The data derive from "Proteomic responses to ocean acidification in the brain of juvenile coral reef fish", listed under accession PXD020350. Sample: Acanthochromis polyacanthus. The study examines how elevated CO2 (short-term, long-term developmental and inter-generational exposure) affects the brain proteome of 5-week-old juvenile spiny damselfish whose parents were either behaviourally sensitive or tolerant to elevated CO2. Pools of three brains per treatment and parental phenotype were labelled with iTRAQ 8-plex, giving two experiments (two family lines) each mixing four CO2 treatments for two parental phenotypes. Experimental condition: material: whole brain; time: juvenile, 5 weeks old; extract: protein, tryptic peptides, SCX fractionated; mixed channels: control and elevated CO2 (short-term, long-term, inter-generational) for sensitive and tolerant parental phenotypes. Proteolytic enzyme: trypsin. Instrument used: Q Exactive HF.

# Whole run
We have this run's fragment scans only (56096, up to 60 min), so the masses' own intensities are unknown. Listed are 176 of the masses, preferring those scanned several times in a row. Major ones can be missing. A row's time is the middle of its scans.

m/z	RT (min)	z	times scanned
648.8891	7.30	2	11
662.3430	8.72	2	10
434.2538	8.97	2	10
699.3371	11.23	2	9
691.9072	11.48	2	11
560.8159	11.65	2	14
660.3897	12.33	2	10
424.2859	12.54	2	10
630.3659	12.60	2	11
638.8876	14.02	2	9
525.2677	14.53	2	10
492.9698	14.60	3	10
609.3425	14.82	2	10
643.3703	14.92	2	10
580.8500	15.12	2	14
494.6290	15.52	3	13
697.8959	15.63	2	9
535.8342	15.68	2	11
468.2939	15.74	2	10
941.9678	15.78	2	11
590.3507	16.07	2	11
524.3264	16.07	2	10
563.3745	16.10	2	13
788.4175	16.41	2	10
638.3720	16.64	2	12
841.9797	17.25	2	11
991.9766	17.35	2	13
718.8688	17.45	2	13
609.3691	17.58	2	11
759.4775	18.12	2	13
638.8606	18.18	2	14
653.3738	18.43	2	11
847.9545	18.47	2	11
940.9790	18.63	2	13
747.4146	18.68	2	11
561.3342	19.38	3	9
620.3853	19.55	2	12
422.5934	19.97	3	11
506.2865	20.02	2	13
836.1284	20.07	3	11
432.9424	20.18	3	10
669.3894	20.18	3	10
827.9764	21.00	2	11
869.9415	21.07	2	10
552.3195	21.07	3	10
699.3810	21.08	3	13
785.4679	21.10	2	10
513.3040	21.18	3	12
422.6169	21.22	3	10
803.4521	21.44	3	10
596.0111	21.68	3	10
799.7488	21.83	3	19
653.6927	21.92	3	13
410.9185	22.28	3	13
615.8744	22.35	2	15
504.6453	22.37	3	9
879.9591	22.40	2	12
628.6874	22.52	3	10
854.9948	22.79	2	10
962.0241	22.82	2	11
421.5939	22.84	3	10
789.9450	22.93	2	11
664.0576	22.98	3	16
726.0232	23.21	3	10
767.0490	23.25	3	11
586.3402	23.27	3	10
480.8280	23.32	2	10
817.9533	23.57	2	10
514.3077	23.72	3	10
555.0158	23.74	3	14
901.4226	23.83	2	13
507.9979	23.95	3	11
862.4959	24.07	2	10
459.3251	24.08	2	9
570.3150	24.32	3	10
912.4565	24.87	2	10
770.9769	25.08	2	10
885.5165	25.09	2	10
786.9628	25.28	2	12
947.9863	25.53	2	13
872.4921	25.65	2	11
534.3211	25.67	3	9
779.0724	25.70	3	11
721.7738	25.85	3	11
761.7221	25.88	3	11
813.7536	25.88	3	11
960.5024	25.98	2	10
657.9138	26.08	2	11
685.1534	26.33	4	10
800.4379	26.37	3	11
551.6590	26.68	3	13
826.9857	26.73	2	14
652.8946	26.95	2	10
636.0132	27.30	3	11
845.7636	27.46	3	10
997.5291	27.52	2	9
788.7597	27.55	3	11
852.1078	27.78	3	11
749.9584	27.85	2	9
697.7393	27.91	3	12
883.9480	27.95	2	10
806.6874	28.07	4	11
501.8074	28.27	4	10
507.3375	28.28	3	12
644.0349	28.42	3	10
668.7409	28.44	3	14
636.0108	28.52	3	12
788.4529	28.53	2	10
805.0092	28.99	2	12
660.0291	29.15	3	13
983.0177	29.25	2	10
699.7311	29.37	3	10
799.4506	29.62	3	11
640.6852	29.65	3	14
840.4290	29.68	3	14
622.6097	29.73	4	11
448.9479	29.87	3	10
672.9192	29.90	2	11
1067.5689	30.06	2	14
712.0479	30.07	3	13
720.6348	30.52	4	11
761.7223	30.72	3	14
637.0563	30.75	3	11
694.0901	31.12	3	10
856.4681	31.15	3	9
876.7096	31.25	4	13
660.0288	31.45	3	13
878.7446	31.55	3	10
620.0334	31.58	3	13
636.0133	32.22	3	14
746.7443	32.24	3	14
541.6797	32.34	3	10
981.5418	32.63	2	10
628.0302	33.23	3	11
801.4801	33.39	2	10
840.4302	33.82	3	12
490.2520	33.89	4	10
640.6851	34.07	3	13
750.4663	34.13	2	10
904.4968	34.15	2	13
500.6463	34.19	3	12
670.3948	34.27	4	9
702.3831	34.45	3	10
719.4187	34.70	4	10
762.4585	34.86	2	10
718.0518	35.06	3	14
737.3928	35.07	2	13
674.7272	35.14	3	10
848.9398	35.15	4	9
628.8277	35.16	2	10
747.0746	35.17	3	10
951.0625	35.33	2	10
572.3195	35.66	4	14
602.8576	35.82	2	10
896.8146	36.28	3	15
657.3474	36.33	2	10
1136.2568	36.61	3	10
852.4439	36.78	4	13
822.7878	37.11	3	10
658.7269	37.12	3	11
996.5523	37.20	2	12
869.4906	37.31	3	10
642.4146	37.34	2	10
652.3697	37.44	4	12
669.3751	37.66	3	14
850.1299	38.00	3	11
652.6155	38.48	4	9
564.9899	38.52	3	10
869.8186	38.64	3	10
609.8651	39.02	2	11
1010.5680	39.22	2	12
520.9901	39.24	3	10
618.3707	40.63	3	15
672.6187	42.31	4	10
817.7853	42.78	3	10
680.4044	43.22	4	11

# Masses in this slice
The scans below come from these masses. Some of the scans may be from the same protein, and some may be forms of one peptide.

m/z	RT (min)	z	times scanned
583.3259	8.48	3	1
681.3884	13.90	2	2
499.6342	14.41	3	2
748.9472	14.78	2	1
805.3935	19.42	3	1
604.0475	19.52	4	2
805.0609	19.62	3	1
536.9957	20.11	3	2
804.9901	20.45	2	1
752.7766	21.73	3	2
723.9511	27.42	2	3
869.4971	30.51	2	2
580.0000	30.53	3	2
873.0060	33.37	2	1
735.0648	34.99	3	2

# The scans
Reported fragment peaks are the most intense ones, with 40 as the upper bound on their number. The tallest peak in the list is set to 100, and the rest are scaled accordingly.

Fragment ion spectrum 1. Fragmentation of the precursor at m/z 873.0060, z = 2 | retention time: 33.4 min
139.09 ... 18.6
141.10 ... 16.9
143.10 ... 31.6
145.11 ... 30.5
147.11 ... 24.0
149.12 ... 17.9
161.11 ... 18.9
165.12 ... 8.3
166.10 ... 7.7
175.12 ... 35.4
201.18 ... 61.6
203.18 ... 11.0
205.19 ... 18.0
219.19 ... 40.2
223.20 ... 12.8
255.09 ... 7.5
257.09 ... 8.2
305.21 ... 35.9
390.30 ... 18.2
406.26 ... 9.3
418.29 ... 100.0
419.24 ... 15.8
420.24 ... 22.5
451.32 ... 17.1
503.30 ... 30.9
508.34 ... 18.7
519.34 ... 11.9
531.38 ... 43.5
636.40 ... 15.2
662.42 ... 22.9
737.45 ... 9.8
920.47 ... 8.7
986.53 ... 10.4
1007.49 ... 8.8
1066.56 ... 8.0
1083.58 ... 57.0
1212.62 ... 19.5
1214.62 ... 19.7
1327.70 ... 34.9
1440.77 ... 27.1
Peak identities:
  175.12 y(1) +R
  503.30 y(4) +QLS
  986.53 y(9)
  1083.58 y(10) +P
  1214.62 y(11) +M
  1327.70 y(12) +I
  418.29 b(1) +[iTRAQ8plex]-I
  531.38 b(2) +I
  662.42 b(3) +M
  1066.56 y(10)-NH3
  390.30 a(1)
  305.21 tag ion
Best match: [iTRAQ8plex]-IIMPPSALDQLSR
Confidence: 90%
From: Ubiquitin recognition factor in ER-associated degradation protein 1 (A0A3Q1GTM7)

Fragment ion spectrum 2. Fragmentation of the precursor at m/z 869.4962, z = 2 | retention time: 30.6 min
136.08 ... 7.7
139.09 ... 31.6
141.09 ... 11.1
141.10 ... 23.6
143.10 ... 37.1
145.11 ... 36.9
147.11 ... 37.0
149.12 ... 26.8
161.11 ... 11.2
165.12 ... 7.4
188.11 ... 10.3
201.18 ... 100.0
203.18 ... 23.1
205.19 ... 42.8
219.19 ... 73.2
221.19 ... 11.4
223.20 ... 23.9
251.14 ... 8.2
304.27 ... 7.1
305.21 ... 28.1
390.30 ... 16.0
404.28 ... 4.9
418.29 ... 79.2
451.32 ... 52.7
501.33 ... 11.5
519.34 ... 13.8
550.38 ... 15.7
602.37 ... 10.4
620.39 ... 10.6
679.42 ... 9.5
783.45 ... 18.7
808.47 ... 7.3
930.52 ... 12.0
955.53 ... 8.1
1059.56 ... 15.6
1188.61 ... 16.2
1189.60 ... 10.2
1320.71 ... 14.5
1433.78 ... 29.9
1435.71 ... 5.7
Peak identities:
  451.32 y(1) +K[iTRAQ8plex]
  550.38 y(2) +V
  679.42 y(3) +E
  808.47 y(4) +E
  955.53 y(5) +F
  418.29 b(1) +[iTRAQ8plex]-L
  519.34 b(2) +T
  620.39 b(3) +T
  783.45 b(4) +Y
  930.52 b(5) +F
  1059.56 b(6) +E
  1188.61 b(7) +E
  501.33 b(2)-H2O
  602.37 b(3)-H2O
  390.30 a(1)
  136.08 Y immonium
  305.21 tag ion
Best match: [iTRAQ8plex]-LTTYFEEVK[iTRAQ8plex]
Confidence: 99%
From: Type-4 ice-structuring protein LS-12-like (A0A3Q1GK09)

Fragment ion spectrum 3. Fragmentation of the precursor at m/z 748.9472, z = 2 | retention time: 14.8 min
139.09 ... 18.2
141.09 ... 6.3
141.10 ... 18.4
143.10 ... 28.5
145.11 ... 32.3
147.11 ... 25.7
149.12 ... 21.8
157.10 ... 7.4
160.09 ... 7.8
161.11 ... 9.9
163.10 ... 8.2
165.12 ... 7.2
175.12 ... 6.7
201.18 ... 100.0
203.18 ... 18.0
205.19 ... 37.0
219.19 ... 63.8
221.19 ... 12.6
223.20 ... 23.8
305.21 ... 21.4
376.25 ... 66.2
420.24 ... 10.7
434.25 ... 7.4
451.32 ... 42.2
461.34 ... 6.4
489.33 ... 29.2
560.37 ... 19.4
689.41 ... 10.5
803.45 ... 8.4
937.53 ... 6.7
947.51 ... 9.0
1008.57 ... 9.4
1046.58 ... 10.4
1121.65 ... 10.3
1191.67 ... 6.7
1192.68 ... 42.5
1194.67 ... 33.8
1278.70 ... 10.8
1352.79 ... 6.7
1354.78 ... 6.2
Peak identities:
  451.32 y(1) +K[iTRAQ8plex]
  937.53 y(6)
  1008.57 y(7) +A
  1121.65 y(8) +L
  376.25 b(1) +[iTRAQ8plex]-A
  489.33 b(2) +L
  560.37 b(3) +A
  689.41 b(4) +E
  803.45 b(5) +N
  947.51 b(7) +SG
  1046.58 b(8) +V
  461.34 a(2)
  305.21 tag ion
Best match: [iTRAQ8plex]-ALAENSGVK[iTRAQ8plex]
Confidence: 99%
From: T-complex protein 1 subunit theta (A0A3Q1ERG2)

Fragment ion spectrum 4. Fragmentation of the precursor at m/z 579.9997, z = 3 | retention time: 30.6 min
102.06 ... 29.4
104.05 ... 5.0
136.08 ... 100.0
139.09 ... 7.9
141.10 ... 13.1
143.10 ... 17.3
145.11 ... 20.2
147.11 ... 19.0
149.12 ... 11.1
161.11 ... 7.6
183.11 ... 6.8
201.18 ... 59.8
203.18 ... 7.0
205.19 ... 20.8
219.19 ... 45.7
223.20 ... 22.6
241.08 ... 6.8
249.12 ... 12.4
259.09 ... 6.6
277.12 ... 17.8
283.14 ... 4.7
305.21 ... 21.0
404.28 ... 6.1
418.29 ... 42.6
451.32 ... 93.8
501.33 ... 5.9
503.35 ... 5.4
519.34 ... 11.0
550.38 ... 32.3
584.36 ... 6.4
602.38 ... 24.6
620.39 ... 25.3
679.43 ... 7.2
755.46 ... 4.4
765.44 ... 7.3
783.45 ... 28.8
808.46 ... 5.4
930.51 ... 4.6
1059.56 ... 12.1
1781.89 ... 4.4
The same neutral mass as scan 2, in a different charge state and at about the same time. The peaks in common include scan 2's b(3), b(4), b(5), b(6), y(1), y(2), y(3) and y(4).
Peak identities:
  451.32 y(1) +K[iTRAQ8plex]
  550.38 y(2) +V
  679.43 y(3) +E
  808.46 y(4) +E
  418.29 b(1) +[iTRAQ8plex]-L
  519.34 b(2) +T
  620.39 b(3) +T
  783.45 b(4) +Y
  930.51 b(5) +F
  1059.56 b(6) +E
  501.33 b(2)-H2O
  602.38 b(3)-H2O
  765.44 b(4)-H2O
  755.46 a(4)
  241.08 internal EE-H2O
  249.12 internal FE-CO
  259.09 internal EE
  277.12 internal FE
  102.06 E immonium
  136.08 Y immonium
  305.21 tag ion
Best match: [iTRAQ8plex]-LTTYFEEVK[iTRAQ8plex]
Confidence: 99%
From: Type-4 ice-structuring protein LS-12-like (A0A3Q1GK09)

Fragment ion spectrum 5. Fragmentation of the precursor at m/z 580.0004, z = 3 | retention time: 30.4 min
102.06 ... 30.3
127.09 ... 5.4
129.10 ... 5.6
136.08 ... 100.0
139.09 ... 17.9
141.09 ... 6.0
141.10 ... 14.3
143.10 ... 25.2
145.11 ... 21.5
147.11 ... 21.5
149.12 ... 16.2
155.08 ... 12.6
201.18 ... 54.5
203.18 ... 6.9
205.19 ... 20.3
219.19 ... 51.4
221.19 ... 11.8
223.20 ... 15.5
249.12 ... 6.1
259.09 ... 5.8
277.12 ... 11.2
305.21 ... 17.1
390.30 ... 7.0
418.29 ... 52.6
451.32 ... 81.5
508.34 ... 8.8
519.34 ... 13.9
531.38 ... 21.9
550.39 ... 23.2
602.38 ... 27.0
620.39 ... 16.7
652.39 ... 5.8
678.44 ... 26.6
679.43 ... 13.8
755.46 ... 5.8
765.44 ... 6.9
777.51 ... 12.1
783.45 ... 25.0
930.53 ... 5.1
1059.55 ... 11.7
The same neutral mass as scan 2, at another charge and at about the same time. The peaks in common include that scan's b(2), b(3), b(4), b(5), b(6), y(1), y(2) and y(3).
Peak identities:
  451.32 y(1) +K[iTRAQ8plex]
  550.39 y(2) +V
  679.43 y(3) +E
  418.29 b(1) +[iTRAQ8plex]-L
  519.34 b(2) +T
  620.39 b(3) +T
  783.45 b(4) +Y
  930.53 b(5) +F
  1059.55 b(6) +E
  602.38 b(3)-H2O
  765.44 b(4)-H2O
  390.30 a(1)
  755.46 a(4)
  249.12 internal FE-CO
  259.09 internal EE
  277.12 internal FE
  102.06 E immonium
  136.08 Y immonium
  305.21 tag ion
Best match: [iTRAQ8plex]-LTTYFEEVK[iTRAQ8plex]
Confidence: 99%
From: Type-4 ice-structuring protein LS-12-like (A0A3Q1GK09)

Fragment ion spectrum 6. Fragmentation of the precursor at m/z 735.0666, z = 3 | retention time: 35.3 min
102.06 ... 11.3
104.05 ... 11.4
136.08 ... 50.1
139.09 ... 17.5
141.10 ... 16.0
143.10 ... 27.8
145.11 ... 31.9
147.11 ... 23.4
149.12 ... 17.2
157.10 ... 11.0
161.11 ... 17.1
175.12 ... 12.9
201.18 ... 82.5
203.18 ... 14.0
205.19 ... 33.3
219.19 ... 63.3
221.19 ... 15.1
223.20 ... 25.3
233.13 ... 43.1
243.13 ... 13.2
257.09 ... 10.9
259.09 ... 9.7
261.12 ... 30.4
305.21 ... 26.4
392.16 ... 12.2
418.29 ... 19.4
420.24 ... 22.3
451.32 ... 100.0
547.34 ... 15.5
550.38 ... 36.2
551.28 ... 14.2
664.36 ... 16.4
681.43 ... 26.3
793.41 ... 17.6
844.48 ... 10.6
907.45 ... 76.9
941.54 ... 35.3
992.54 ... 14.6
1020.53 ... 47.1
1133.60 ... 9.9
Peak identities:
  451.32 y(1) +K[iTRAQ8plex]
  550.38 y(2) +V
  681.43 y(3) +M
  844.48 y(4) +Y
  941.54 y(5) +P
  420.24 b(1) +[iTRAQ8plex]-D
  551.28 b(2) +M
  664.36 b(3) +L
  793.41 b(4) +E
  907.45 b(6) +GG
  1020.53 b(7) +I
  1133.60 b(8) +L
  992.54 a(7)
  233.13 internal PY-CO
  243.13 internal LE
  261.12 internal PY
  392.16 internal PYM
  102.06 E immonium
  104.05 M immonium
  136.08 Y immonium
  305.21 tag ion
Best match: [iTRAQ8plex]-DMLEGGILEPYMVK[iTRAQ8plex]
Confidence: 99%
From: T-complex protein 1 subunit theta (A0A3Q1ERG2)

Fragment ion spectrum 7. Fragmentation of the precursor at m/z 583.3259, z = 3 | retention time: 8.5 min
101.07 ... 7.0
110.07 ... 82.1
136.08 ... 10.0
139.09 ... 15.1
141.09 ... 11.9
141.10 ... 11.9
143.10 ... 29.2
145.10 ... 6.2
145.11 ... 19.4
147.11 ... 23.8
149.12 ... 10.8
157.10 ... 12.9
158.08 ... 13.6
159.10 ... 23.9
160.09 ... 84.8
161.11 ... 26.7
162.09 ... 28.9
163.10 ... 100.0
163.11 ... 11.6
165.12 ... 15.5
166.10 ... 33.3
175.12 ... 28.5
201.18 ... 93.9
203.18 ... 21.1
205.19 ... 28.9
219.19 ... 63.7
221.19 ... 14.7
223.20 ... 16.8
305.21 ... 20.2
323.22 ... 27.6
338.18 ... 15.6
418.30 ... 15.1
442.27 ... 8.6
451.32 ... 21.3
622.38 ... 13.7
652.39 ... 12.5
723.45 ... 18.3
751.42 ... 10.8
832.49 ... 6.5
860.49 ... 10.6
Peak identities:
  451.32 y(1) +K[iTRAQ8plex]
  622.38 y(3) +GN
  751.42 y(4) +E
  418.30 b(1) +[iTRAQ8plex]-L
  652.39 b(3) +YA
  723.45 b(4) +A
  860.49 b(5) +H
  832.49 a(5)
  110.07 H immonium
  136.08 Y immonium
  305.21 tag ion
Best match: [iTRAQ8plex]-LYAAHHEGNK[iTRAQ8plex]
Confidence: 99%
From: T-complex protein 1 subunit theta (A0A3Q1ERG2)

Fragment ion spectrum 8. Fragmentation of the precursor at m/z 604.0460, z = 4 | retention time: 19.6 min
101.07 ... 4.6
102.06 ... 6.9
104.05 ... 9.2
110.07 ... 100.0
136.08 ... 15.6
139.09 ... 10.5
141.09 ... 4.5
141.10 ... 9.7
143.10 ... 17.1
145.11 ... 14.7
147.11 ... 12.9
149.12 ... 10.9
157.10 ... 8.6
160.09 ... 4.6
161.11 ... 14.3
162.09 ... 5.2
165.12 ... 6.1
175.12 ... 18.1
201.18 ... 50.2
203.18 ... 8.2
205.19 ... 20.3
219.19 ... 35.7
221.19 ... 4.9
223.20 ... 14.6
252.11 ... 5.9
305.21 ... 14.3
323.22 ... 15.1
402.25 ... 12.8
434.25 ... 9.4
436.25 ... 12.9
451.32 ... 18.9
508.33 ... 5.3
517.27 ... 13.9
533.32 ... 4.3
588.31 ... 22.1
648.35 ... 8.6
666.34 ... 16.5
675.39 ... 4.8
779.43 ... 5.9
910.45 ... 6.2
Peak identities:
  175.12 y(1) +R
  402.25 y(3) +NI
  517.27 y(4) +D
  588.31 y(5) +A
  436.25 b(1) +[iTRAQ8plex]-M
  666.34 b(3) +TE
  779.43 b(4) +L
  910.45 b(5) +M
  101.07 Q immonium
  102.06 E immonium
  104.05 M immonium
  110.07 H immonium
  305.21 tag ion
Best match: [iTRAQ8plex]-MTELMNHQDVANHADNIR
Confidence: 90%
From: Type-4 ice-structuring protein LS-12-like (A0A3Q1GK09)

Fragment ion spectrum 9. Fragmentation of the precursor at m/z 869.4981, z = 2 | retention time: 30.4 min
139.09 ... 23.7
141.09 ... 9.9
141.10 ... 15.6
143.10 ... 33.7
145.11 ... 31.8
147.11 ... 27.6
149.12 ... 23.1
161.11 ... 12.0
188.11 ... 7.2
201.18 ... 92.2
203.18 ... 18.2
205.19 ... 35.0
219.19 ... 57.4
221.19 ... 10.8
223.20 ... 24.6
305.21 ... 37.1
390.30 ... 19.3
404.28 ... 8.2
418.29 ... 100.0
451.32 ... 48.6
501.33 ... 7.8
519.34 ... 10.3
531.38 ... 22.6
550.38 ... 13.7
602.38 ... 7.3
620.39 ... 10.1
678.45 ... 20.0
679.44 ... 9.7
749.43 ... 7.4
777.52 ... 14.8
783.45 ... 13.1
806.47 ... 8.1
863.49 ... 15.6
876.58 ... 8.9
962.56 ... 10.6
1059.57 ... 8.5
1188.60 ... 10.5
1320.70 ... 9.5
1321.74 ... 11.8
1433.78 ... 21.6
Same neutral mass as scan 5, in a different charge state and at about the same time. The peaks in common include scan 5's b(1), b(2), b(3), b(4), b(6), y(1), y(2) and y(3).
Peak identities:
  451.32 y(1) +K[iTRAQ8plex]
  550.38 y(2) +V
  679.44 y(3) +E
  1320.70 y(8)
  418.29 b(1) +[iTRAQ8plex]-L
  519.34 b(2) +T
  620.39 b(3) +T
  783.45 b(4) +Y
  1059.57 b(6) +FE
  1188.60 b(7) +E
  501.33 b(2)-H2O
  602.38 b(3)-H2O
  390.30 a(1)
  305.21 tag ion
Best match: [iTRAQ8plex]-LTTYFEEVK[iTRAQ8plex]
Confidence: 99%
From: Type-4 ice-structuring protein LS-12-like (A0A3Q1GK09)
Probably mixed in: [iTRAQ8plex]-IIFVVGGPGSGK[iTRAQ8plex] (2+), giving b(2) 531.38, b(3) 678.45, b(4) 777.52, y(6) 806.47, y(7) 863.49, b(5) 876.58, y(8) 962.56

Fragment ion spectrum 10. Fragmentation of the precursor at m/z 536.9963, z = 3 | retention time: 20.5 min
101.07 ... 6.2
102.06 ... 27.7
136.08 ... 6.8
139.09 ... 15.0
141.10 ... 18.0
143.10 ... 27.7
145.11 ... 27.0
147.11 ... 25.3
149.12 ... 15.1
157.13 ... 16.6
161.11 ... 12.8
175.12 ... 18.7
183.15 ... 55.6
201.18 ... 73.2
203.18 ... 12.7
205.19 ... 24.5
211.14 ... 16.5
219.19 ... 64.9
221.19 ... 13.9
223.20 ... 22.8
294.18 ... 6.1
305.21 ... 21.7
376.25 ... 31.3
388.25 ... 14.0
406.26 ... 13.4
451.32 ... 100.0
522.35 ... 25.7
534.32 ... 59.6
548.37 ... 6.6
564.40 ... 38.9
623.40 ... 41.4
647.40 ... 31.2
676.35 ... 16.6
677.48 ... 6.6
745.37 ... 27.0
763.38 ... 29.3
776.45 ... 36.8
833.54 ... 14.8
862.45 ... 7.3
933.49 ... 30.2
Peak identities:
  451.32 y(1) +K[iTRAQ8plex]
  522.35 y(2) +A
  623.40 y(3) +T
  833.54 y(5) +PL
  406.26 b(1) +[iTRAQ8plex]-T
  534.32 b(2) +Q
  647.40 b(3) +L
  776.45 b(4) +E
  101.07 Q immonium
  102.06 E immonium
  305.21 tag ion
Best match: [iTRAQ8plex]-TQLEPLTAK[iTRAQ8plex]
Confidence: 99%
From: Type-4 ice-structuring protein LS-12-like (A0A3Q1GK09)
Probably mixed in: [iTRAQ8plex]-AGQDSVAILK[iTRAQ8plex] (3+), giving y(2) 564.40, b(4) 676.35, y(3) 677.48, b(5) 763.38, b(6) 862.45, b(7) 933.49

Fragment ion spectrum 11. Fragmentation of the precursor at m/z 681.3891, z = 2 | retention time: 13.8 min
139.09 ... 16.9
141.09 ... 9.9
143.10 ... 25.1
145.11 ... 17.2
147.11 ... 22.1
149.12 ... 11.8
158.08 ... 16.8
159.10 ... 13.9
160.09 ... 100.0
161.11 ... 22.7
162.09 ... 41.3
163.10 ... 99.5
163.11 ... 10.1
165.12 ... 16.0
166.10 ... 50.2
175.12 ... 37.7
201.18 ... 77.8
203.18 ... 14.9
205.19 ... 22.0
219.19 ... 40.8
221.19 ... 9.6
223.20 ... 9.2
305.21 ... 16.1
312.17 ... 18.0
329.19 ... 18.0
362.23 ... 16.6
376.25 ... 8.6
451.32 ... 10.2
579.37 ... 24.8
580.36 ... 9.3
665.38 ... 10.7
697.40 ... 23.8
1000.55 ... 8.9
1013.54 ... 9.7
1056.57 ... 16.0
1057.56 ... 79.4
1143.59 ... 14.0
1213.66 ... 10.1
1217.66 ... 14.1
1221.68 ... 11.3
Peak identities:
  175.12 y(1) +R
  329.19 y(3) +PG
  697.40 y(7)
  1000.55 y(10) +TTT
  362.23 b(1) +[iTRAQ8plex]-G
  665.38 b(4) +TTT
  312.17 y(3)-NH3
Best match: [iTRAQ8plex]-GTTTPGLTPGR
Confidence: 90%
From: Cell division cycle 5-like protein (A0A3Q1GAM3)

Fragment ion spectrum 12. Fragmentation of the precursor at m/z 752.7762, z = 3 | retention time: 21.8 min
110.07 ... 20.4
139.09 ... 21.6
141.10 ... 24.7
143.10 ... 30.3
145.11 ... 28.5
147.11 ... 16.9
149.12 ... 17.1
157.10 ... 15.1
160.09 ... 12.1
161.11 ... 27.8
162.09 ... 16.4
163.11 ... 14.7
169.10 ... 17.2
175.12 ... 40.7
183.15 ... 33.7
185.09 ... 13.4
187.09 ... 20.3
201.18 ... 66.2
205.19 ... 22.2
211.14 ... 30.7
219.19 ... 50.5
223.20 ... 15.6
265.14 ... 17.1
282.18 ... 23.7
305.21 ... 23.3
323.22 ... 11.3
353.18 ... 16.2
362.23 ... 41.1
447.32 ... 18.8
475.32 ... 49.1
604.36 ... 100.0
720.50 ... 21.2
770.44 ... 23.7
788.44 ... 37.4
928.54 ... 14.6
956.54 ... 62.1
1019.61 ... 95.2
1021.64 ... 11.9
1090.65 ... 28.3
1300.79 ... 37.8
Peak identities:
  175.12 y(1) +R
  720.50 y(3) +IK[iTRAQ8plex]
  1019.61 y(6) +PSD
  1090.65 y(7) +A
  1300.79 y(9) +PL
  362.23 b(1) +[iTRAQ8plex]-G
  475.32 b(2) +I
  604.36 b(3) +E
  788.44 b(5) +PS
  956.54 b(7) +PA
  770.44 b(5)-H2O
  447.32 a(2)
  928.54 a(7)
  141.10 internal PA-CO
  157.10 internal PS-CO
  169.10 internal PA
  183.15 internal PL-CO
  185.09 internal PS
  211.14 internal PL
  282.18 internal APL
  353.18 internal PSPA
  305.21 tag ion
Best match: [iTRAQ8plex]-GIEPSPAPLAPSDIK[iTRAQ8plex]R
Confidence: 99%
From: Ubiquitin recognition factor in ER-associated degradation protein 1 (A0A3Q1GTM7)

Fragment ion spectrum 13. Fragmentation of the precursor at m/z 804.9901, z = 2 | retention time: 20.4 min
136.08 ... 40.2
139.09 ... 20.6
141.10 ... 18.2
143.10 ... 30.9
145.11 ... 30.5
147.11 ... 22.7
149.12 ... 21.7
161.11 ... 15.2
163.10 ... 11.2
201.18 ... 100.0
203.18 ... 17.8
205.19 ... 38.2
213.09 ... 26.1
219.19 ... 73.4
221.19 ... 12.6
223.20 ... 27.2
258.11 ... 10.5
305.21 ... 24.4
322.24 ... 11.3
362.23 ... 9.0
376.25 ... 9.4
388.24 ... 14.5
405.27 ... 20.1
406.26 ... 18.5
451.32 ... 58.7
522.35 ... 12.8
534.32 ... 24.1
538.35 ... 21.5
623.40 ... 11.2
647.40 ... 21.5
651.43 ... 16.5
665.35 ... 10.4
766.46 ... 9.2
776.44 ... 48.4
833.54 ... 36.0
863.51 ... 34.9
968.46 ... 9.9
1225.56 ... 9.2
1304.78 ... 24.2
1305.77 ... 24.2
Same neutral mass as scan 10, in a different charge state and at about the same time. Recurring here: scan 10's b(1), b(2), b(3), b(4), y(1), y(2), y(3) and y(5).
Peak identities:
  451.32 y(1) +K[iTRAQ8plex]
  522.35 y(2) +A
  623.40 y(3) +T
  833.54 y(5) +PL
  406.26 b(1) +[iTRAQ8plex]-T
  534.32 b(2) +Q
  647.40 b(3) +L
  776.44 b(4) +E
  305.21 tag ion
Best match: [iTRAQ8plex]-TQLEPLTAK[iTRAQ8plex]
Confidence: 99%
From: Type-4 ice-structuring protein LS-12-like (A0A3Q1GK09)

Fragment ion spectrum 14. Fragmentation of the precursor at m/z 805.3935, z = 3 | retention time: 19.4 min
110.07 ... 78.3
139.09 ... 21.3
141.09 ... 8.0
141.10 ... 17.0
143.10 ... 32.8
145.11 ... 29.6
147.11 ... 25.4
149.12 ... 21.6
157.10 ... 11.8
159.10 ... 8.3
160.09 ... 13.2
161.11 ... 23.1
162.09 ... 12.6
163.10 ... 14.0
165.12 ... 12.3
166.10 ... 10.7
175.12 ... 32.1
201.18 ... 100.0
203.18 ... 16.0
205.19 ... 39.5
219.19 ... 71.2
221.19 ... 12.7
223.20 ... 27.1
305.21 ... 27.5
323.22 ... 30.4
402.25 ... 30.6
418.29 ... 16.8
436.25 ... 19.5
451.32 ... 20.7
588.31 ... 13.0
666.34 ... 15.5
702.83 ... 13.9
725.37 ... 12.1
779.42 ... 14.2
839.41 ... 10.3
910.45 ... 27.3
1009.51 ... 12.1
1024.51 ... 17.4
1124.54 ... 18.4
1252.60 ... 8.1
Peak identities:
  175.12 y(1) +R
  402.25 y(3) +NI
  588.31 y(5) +AD
  725.37 y(6) +H
  839.41 y(7) +N
  1009.51 y(9) +VA
  1124.54 y(10) +D
  1252.60 y(11) +Q
  436.25 b(1) +[iTRAQ8plex]-M
  666.34 b(3) +TE
  779.42 b(4) +L
  1024.51 b(6) +MN
  702.83 b(9)++ +HQD
  110.07 H immonium
  305.21 tag ion
Best match: [iTRAQ8plex]-MTELMNHQDVANHADNIR with an M+1 precursor
Confidence: 99%
From: Type-4 ice-structuring protein LS-12-like (A0A3Q1GK09)

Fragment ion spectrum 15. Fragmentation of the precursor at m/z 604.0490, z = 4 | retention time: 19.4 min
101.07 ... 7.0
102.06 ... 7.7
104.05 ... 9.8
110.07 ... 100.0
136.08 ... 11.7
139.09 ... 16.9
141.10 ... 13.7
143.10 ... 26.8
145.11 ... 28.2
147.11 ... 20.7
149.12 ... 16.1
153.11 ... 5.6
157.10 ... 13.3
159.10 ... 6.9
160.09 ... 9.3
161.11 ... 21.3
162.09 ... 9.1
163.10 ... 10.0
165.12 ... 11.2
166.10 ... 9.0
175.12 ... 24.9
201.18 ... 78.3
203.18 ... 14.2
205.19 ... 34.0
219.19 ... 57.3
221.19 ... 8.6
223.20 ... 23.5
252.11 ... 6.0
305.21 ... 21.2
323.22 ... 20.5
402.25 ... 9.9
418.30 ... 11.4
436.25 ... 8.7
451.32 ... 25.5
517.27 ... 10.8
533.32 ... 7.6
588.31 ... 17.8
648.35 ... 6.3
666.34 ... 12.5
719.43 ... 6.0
Same precursor as scan 8 and at about the same time. Recurring here: that scan's b(1), b(3), y(1), y(3), y(4) and y(5).
Peak identities:
  175.12 y(1) +R
  402.25 y(3) +NI
  517.27 y(4) +D
  588.31 y(5) +A
  436.25 b(1) +[iTRAQ8plex]-M
  666.34 b(3) +TE
  101.07 Q immonium
  102.06 E immonium
  104.05 M immonium
  110.07 H immonium
  305.21 tag ion
Best match: [iTRAQ8plex]-MTELMNHQDVANHADNIR
Confidence: 90%
From: Type-4 ice-structuring protein LS-12-like (A0A3Q1GK09)

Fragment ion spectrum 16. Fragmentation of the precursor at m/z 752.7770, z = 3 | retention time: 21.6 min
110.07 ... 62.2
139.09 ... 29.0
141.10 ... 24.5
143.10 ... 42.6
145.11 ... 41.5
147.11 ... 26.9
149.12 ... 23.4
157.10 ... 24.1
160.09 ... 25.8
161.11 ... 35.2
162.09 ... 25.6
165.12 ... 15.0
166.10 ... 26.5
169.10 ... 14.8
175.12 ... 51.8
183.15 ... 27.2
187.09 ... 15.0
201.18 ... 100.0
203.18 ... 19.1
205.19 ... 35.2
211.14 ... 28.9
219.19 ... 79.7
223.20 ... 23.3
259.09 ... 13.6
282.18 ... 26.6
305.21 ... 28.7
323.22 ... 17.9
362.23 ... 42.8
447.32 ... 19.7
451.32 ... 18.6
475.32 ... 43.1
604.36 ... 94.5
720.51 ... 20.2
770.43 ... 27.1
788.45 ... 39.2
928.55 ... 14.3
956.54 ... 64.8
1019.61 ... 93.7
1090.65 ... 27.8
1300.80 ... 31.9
The same precursor as scan 12 and at about the same time. The peaks in common include that scan's b(3), b(5), b(7), y(1), y(3), y(6), y(7) and y(9).
Peak identities:
  175.12 y(1) +R
  720.51 y(3) +IK[iTRAQ8plex]
  1019.61 y(6) +PSD
  1090.65 y(7) +A
  1300.80 y(9) +PL
  362.23 b(1) +[iTRAQ8plex]-G
  475.32 b(2) +I
  604.36 b(3) +E
  788.45 b(5) +PS
  956.54 b(7) +PA
  770.43 b(5)-H2O
  447.32 a(2)
  282.18 internal APL
  305.21 tag ion
Best match: [iTRAQ8plex]-GIEPSPAPLAPSDIK[iTRAQ8plex]R
Confidence: 99%
From: Ubiquitin recognition factor in ER-associated degradation protein 1 (A0A3Q1GTM7)

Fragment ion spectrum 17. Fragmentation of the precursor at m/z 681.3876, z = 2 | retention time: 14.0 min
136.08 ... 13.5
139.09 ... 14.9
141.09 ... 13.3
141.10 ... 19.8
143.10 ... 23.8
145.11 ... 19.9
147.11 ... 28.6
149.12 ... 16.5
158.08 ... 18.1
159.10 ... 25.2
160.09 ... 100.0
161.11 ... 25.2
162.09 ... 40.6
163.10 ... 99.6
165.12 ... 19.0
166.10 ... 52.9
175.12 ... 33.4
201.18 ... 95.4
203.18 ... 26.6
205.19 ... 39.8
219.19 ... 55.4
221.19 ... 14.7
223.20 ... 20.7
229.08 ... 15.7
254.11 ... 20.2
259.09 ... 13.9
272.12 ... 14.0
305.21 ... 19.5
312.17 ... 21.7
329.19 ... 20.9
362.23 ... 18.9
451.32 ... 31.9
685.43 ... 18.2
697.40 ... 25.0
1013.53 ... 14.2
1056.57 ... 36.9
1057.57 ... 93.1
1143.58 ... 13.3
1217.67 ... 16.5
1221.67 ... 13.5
Same precursor as scan 11 and at about the same time. Recurring here: scan 11's b(1), y(1), y(3) and y(7).
Peak identities:
  175.12 y(1) +R
  329.19 y(3) +PG
  697.40 y(7)
  362.23 b(1) +[iTRAQ8plex]-G
  312.17 y(3)-NH3
  305.21 tag ion
Best match: [iTRAQ8plex]-GTTTPGLTPGR
Confidence: 90%
From: Cell division cycle 5-like protein (A0A3Q1GAM3)

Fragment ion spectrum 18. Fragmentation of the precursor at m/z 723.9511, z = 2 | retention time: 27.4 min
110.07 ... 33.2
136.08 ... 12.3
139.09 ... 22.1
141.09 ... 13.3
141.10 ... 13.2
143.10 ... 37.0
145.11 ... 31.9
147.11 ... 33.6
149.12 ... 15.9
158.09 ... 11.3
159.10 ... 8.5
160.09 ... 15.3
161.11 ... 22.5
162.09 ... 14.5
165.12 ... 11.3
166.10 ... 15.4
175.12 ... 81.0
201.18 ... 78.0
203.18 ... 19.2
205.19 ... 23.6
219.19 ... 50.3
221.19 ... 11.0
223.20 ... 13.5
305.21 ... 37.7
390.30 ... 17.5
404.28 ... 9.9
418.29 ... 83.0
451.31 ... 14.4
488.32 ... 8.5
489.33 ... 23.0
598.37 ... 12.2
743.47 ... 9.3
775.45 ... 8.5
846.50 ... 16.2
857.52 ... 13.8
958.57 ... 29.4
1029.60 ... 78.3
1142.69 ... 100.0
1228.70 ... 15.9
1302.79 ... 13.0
Peak identities:
  175.12 y(1) +R
  488.32 y(4) +TVL
  743.47 y(7) +AAI
  857.52 y(8) +N
  958.57 y(9) +T
  1029.60 y(10) +A
  418.29 b(1) +[iTRAQ8plex]-L
  489.33 b(2) +A
  775.45 b(5) +TNA
  846.50 b(6) +A
  158.09 y(1)-NH3
  1142.69 b(9)-NH3
  390.30 a(1)
  305.21 tag ion
Best match: [iTRAQ8plex]-LATNAAITVLR
Confidence: 99%
From: T-complex protein 1 subunit theta (A0A3Q1ERG2)

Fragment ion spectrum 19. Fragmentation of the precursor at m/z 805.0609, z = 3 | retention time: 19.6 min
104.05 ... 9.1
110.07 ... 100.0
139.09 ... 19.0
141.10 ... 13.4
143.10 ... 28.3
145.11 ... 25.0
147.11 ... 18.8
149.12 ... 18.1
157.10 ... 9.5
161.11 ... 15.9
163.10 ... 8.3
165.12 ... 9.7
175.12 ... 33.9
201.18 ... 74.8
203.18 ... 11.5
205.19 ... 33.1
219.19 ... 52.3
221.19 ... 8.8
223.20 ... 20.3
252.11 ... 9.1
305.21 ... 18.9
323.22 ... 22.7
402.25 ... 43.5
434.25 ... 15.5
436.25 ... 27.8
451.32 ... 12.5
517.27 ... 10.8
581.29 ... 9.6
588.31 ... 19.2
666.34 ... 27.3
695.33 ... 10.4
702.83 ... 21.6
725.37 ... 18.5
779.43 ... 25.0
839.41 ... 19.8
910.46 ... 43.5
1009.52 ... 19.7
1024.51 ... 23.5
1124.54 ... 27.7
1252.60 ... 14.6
Same neutral mass as scan 8, at another charge and at about the same time. Shared peaks include that scan's b(1), b(3), b(4), b(5), y(1), y(3), y(4) and y(5).
Peak identities:
  175.12 y(1) +R
  402.25 y(3) +NI
  517.27 y(4) +D
  588.31 y(5) +A
  725.37 y(6) +H
  839.41 y(7) +N
  1009.52 y(9) +VA
  1124.54 y(10) +D
  1252.60 y(11) +Q
  695.33 y(12)++ +H
  436.25 b(1) +[iTRAQ8plex]-M
  666.34 b(3) +TE
  779.43 b(4) +L
  910.46 b(5) +M
  1024.51 b(6) +N
  581.29 b(7)++ +H
  702.83 b(9)++ +QD
  252.11 internal NH
  104.05 M immonium
  110.07 H immonium
  305.21 tag ion
Best match: [iTRAQ8plex]-MTELMNHQDVANHADNIR
Confidence: 99%
From: Type-4 ice-structuring protein LS-12-like (A0A3Q1GK09)

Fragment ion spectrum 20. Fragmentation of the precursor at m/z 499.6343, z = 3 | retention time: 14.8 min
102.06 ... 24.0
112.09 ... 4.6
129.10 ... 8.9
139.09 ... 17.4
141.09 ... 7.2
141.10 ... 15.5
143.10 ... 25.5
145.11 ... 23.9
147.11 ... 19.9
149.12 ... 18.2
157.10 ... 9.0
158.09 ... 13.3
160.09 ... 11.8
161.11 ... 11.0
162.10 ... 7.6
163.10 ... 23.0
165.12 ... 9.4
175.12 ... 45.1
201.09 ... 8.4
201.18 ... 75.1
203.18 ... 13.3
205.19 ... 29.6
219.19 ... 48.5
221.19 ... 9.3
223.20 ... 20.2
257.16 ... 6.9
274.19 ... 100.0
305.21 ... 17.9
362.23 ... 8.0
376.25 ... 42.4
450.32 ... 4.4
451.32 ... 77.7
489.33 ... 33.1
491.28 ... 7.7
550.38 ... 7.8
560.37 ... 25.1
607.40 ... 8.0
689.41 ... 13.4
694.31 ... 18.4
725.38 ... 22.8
Same neutral mass as scan 3, at another charge and at about the same time. Shared peaks include scan 3's b(1), b(2), b(3), b(4) and y(1).
Peak identities:
  451.32 y(1) +K[iTRAQ8plex]
  550.38 y(2) +V
  607.40 y(3) +G
  376.25 b(1) +[iTRAQ8plex]-A
  489.33 b(2) +L
  560.37 b(3) +A
  689.41 b(4) +E
  102.06 E immonium
  305.21 tag ion
Best match: [iTRAQ8plex]-ALAENSGVK[iTRAQ8plex]
Confidence: 99%
From: T-complex protein 1 subunit theta (A0A3Q1ERG2)

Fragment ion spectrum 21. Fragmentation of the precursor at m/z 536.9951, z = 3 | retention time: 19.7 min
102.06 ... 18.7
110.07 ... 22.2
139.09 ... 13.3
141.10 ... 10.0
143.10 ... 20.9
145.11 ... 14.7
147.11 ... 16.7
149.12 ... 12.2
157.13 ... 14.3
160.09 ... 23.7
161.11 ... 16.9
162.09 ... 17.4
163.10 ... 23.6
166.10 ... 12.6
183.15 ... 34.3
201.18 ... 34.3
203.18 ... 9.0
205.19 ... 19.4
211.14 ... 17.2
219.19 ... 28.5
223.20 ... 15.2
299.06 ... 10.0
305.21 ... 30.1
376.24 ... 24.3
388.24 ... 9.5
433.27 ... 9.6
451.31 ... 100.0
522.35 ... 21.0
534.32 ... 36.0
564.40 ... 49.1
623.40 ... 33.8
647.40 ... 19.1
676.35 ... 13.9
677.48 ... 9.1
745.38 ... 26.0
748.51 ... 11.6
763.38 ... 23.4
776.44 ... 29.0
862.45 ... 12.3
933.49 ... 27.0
The same neutral mass as scan 13, at another charge. Recurring here: that scan's b(2), b(3), b(4), y(1), y(2) and y(3).
Peak identities:
  451.31 y(1) +K[iTRAQ8plex]
  522.35 y(2) +A
  623.40 y(3) +T
  534.32 b(2) +[iTRAQ8plex]-TQ
  647.40 b(3) +L
  776.44 b(4) +E
  102.06 E immonium
  305.21 tag ion
Best match: [iTRAQ8plex]-TQLEPLTAK[iTRAQ8plex]
Confidence: 99%
From: Type-4 ice-structuring protein LS-12-like (A0A3Q1GK09)
Probably mixed in: [iTRAQ8plex]-AGQDSVAILK[iTRAQ8plex] (3+), giving b(2) 433.27, y(2) 564.40, b(4) 676.35, y(3) 677.48, b(5) 763.38, b(6) 862.45, b(7) 933.49

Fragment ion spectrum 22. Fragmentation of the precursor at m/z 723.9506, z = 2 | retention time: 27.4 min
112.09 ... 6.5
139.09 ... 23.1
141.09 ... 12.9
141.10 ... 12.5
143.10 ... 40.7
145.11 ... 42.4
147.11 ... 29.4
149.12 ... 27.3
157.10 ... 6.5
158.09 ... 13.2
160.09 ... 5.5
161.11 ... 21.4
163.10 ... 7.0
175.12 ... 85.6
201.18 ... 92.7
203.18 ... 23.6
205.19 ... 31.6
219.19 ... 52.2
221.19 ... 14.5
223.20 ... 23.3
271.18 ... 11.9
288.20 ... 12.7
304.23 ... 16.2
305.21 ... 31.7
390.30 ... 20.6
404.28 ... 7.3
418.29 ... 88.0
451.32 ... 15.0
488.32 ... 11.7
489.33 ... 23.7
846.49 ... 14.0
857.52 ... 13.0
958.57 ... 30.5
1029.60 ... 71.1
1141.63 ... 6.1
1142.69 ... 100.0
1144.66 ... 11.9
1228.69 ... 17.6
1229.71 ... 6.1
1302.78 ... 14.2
The same precursor as scan 18 and at about the same time. The peaks in common include scan 18's b(1), b(2), b(6), y(1), y(4), y(8), y(9) and y(10).
Peak identities:
  175.12 y(1) +R
  288.20 y(2) +L
  488.32 y(4) +TV
  857.52 y(8)
  958.57 y(9) +T
  1029.60 y(10) +A
  418.29 b(1) +[iTRAQ8plex]-L
  489.33 b(2) +A
  846.49 b(6)
  158.09 y(1)-NH3
  271.18 y(2)-NH3
  1142.69 b(9)-NH3
  390.30 a(1)
  112.09 R-NH3 immonium
  305.21 tag ion
Best match: [iTRAQ8plex]-LATNAAITVLR
Confidence: 99%
From: T-complex protein 1 subunit theta (A0A3Q1ERG2)

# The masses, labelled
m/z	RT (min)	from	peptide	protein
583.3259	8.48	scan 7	[iTRAQ8plex]-LYAAHHEGNK[iTRAQ8plex]	T-complex protein 1 subunit theta (A0A3Q1ERG2)
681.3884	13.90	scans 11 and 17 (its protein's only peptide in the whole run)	[iTRAQ8plex]-GTTTPGLTPGR	Cell division cycle 5-like protein (A0A3Q1GAM3) (rests on one peptide)
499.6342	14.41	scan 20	[iTRAQ8plex]-ALAENSGVK[iTRAQ8plex]	T-complex protein 1 subunit theta (A0A3Q1ERG2)
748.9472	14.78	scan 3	[iTRAQ8plex]-ALAENSGVK[iTRAQ8plex]	T-complex protein 1 subunit theta (A0A3Q1ERG2)
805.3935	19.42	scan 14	[iTRAQ8plex]-MTELMNHQDVANHADNIR with an M+1 precursor	Type-4 ice-structuring protein LS-12-like (A0A3Q1GK09)
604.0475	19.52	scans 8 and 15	[iTRAQ8plex]-MTELMNHQDVANHADNIR	Type-4 ice-structuring protein LS-12-like (A0A3Q1GK09)
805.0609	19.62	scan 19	[iTRAQ8plex]-MTELMNHQDVANHADNIR	Type-4 ice-structuring protein LS-12-like (A0A3Q1GK09)
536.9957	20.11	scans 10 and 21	[iTRAQ8plex]-TQLEPLTAK[iTRAQ8plex]	Type-4 ice-structuring protein LS-12-like (A0A3Q1GK09)
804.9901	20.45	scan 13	[iTRAQ8plex]-TQLEPLTAK[iTRAQ8plex]	Type-4 ice-structuring protein LS-12-like (A0A3Q1GK09)
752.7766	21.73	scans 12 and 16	[iTRAQ8plex]-GIEPSPAPLAPSDIK[iTRAQ8plex]R	Ubiquitin recognition factor in ER-associated degradation protein 1 (A0A3Q1GTM7)
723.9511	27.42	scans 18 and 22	[iTRAQ8plex]-LATNAAITVLR	T-complex protein 1 subunit theta (A0A3Q1ERG2)
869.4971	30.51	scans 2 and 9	[iTRAQ8plex]-LTTYFEEVK[iTRAQ8plex]	Type-4 ice-structuring protein LS-12-like (A0A3Q1GK09)
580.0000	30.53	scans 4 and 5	[iTRAQ8plex]-LTTYFEEVK[iTRAQ8plex]	Type-4 ice-structuring protein LS-12-like (A0A3Q1GK09)
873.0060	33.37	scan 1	[iTRAQ8plex]-IIMPPSALDQLSR	Ubiquitin recognition factor in ER-associated degradation protein 1 (A0A3Q1GTM7)
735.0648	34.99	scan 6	[iTRAQ8plex]-DMLEGGILEPYMVK[iTRAQ8plex]	T-complex protein 1 subunit theta (A0A3Q1ERG2)

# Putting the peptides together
- Scans 1, 12 and 16: 2 peptides of Ubiquitin recognition factor in ER-associated degradation protein 1 (A0A3Q1GTM7). These scans cover residues 46-58 and 243-258 of its 310 residues.
- Scans 2, 4, 5, 8, 9, 10, 13, 14, 15, 19 and 21: 3 peptides of Type-4 ice-structuring protein LS-12-like (A0A3Q1GK09). These scans cover residues 29-37 and 44-70 of its 143 residues.
- Scans 3, 6, 7, 18, 20 and 22: 4 peptides of T-complex protein 1 subunit theta (A0A3Q1ERG2). These scans cover residues 451-459, 467-476, 491-504 and 510-520 of its 558 residues.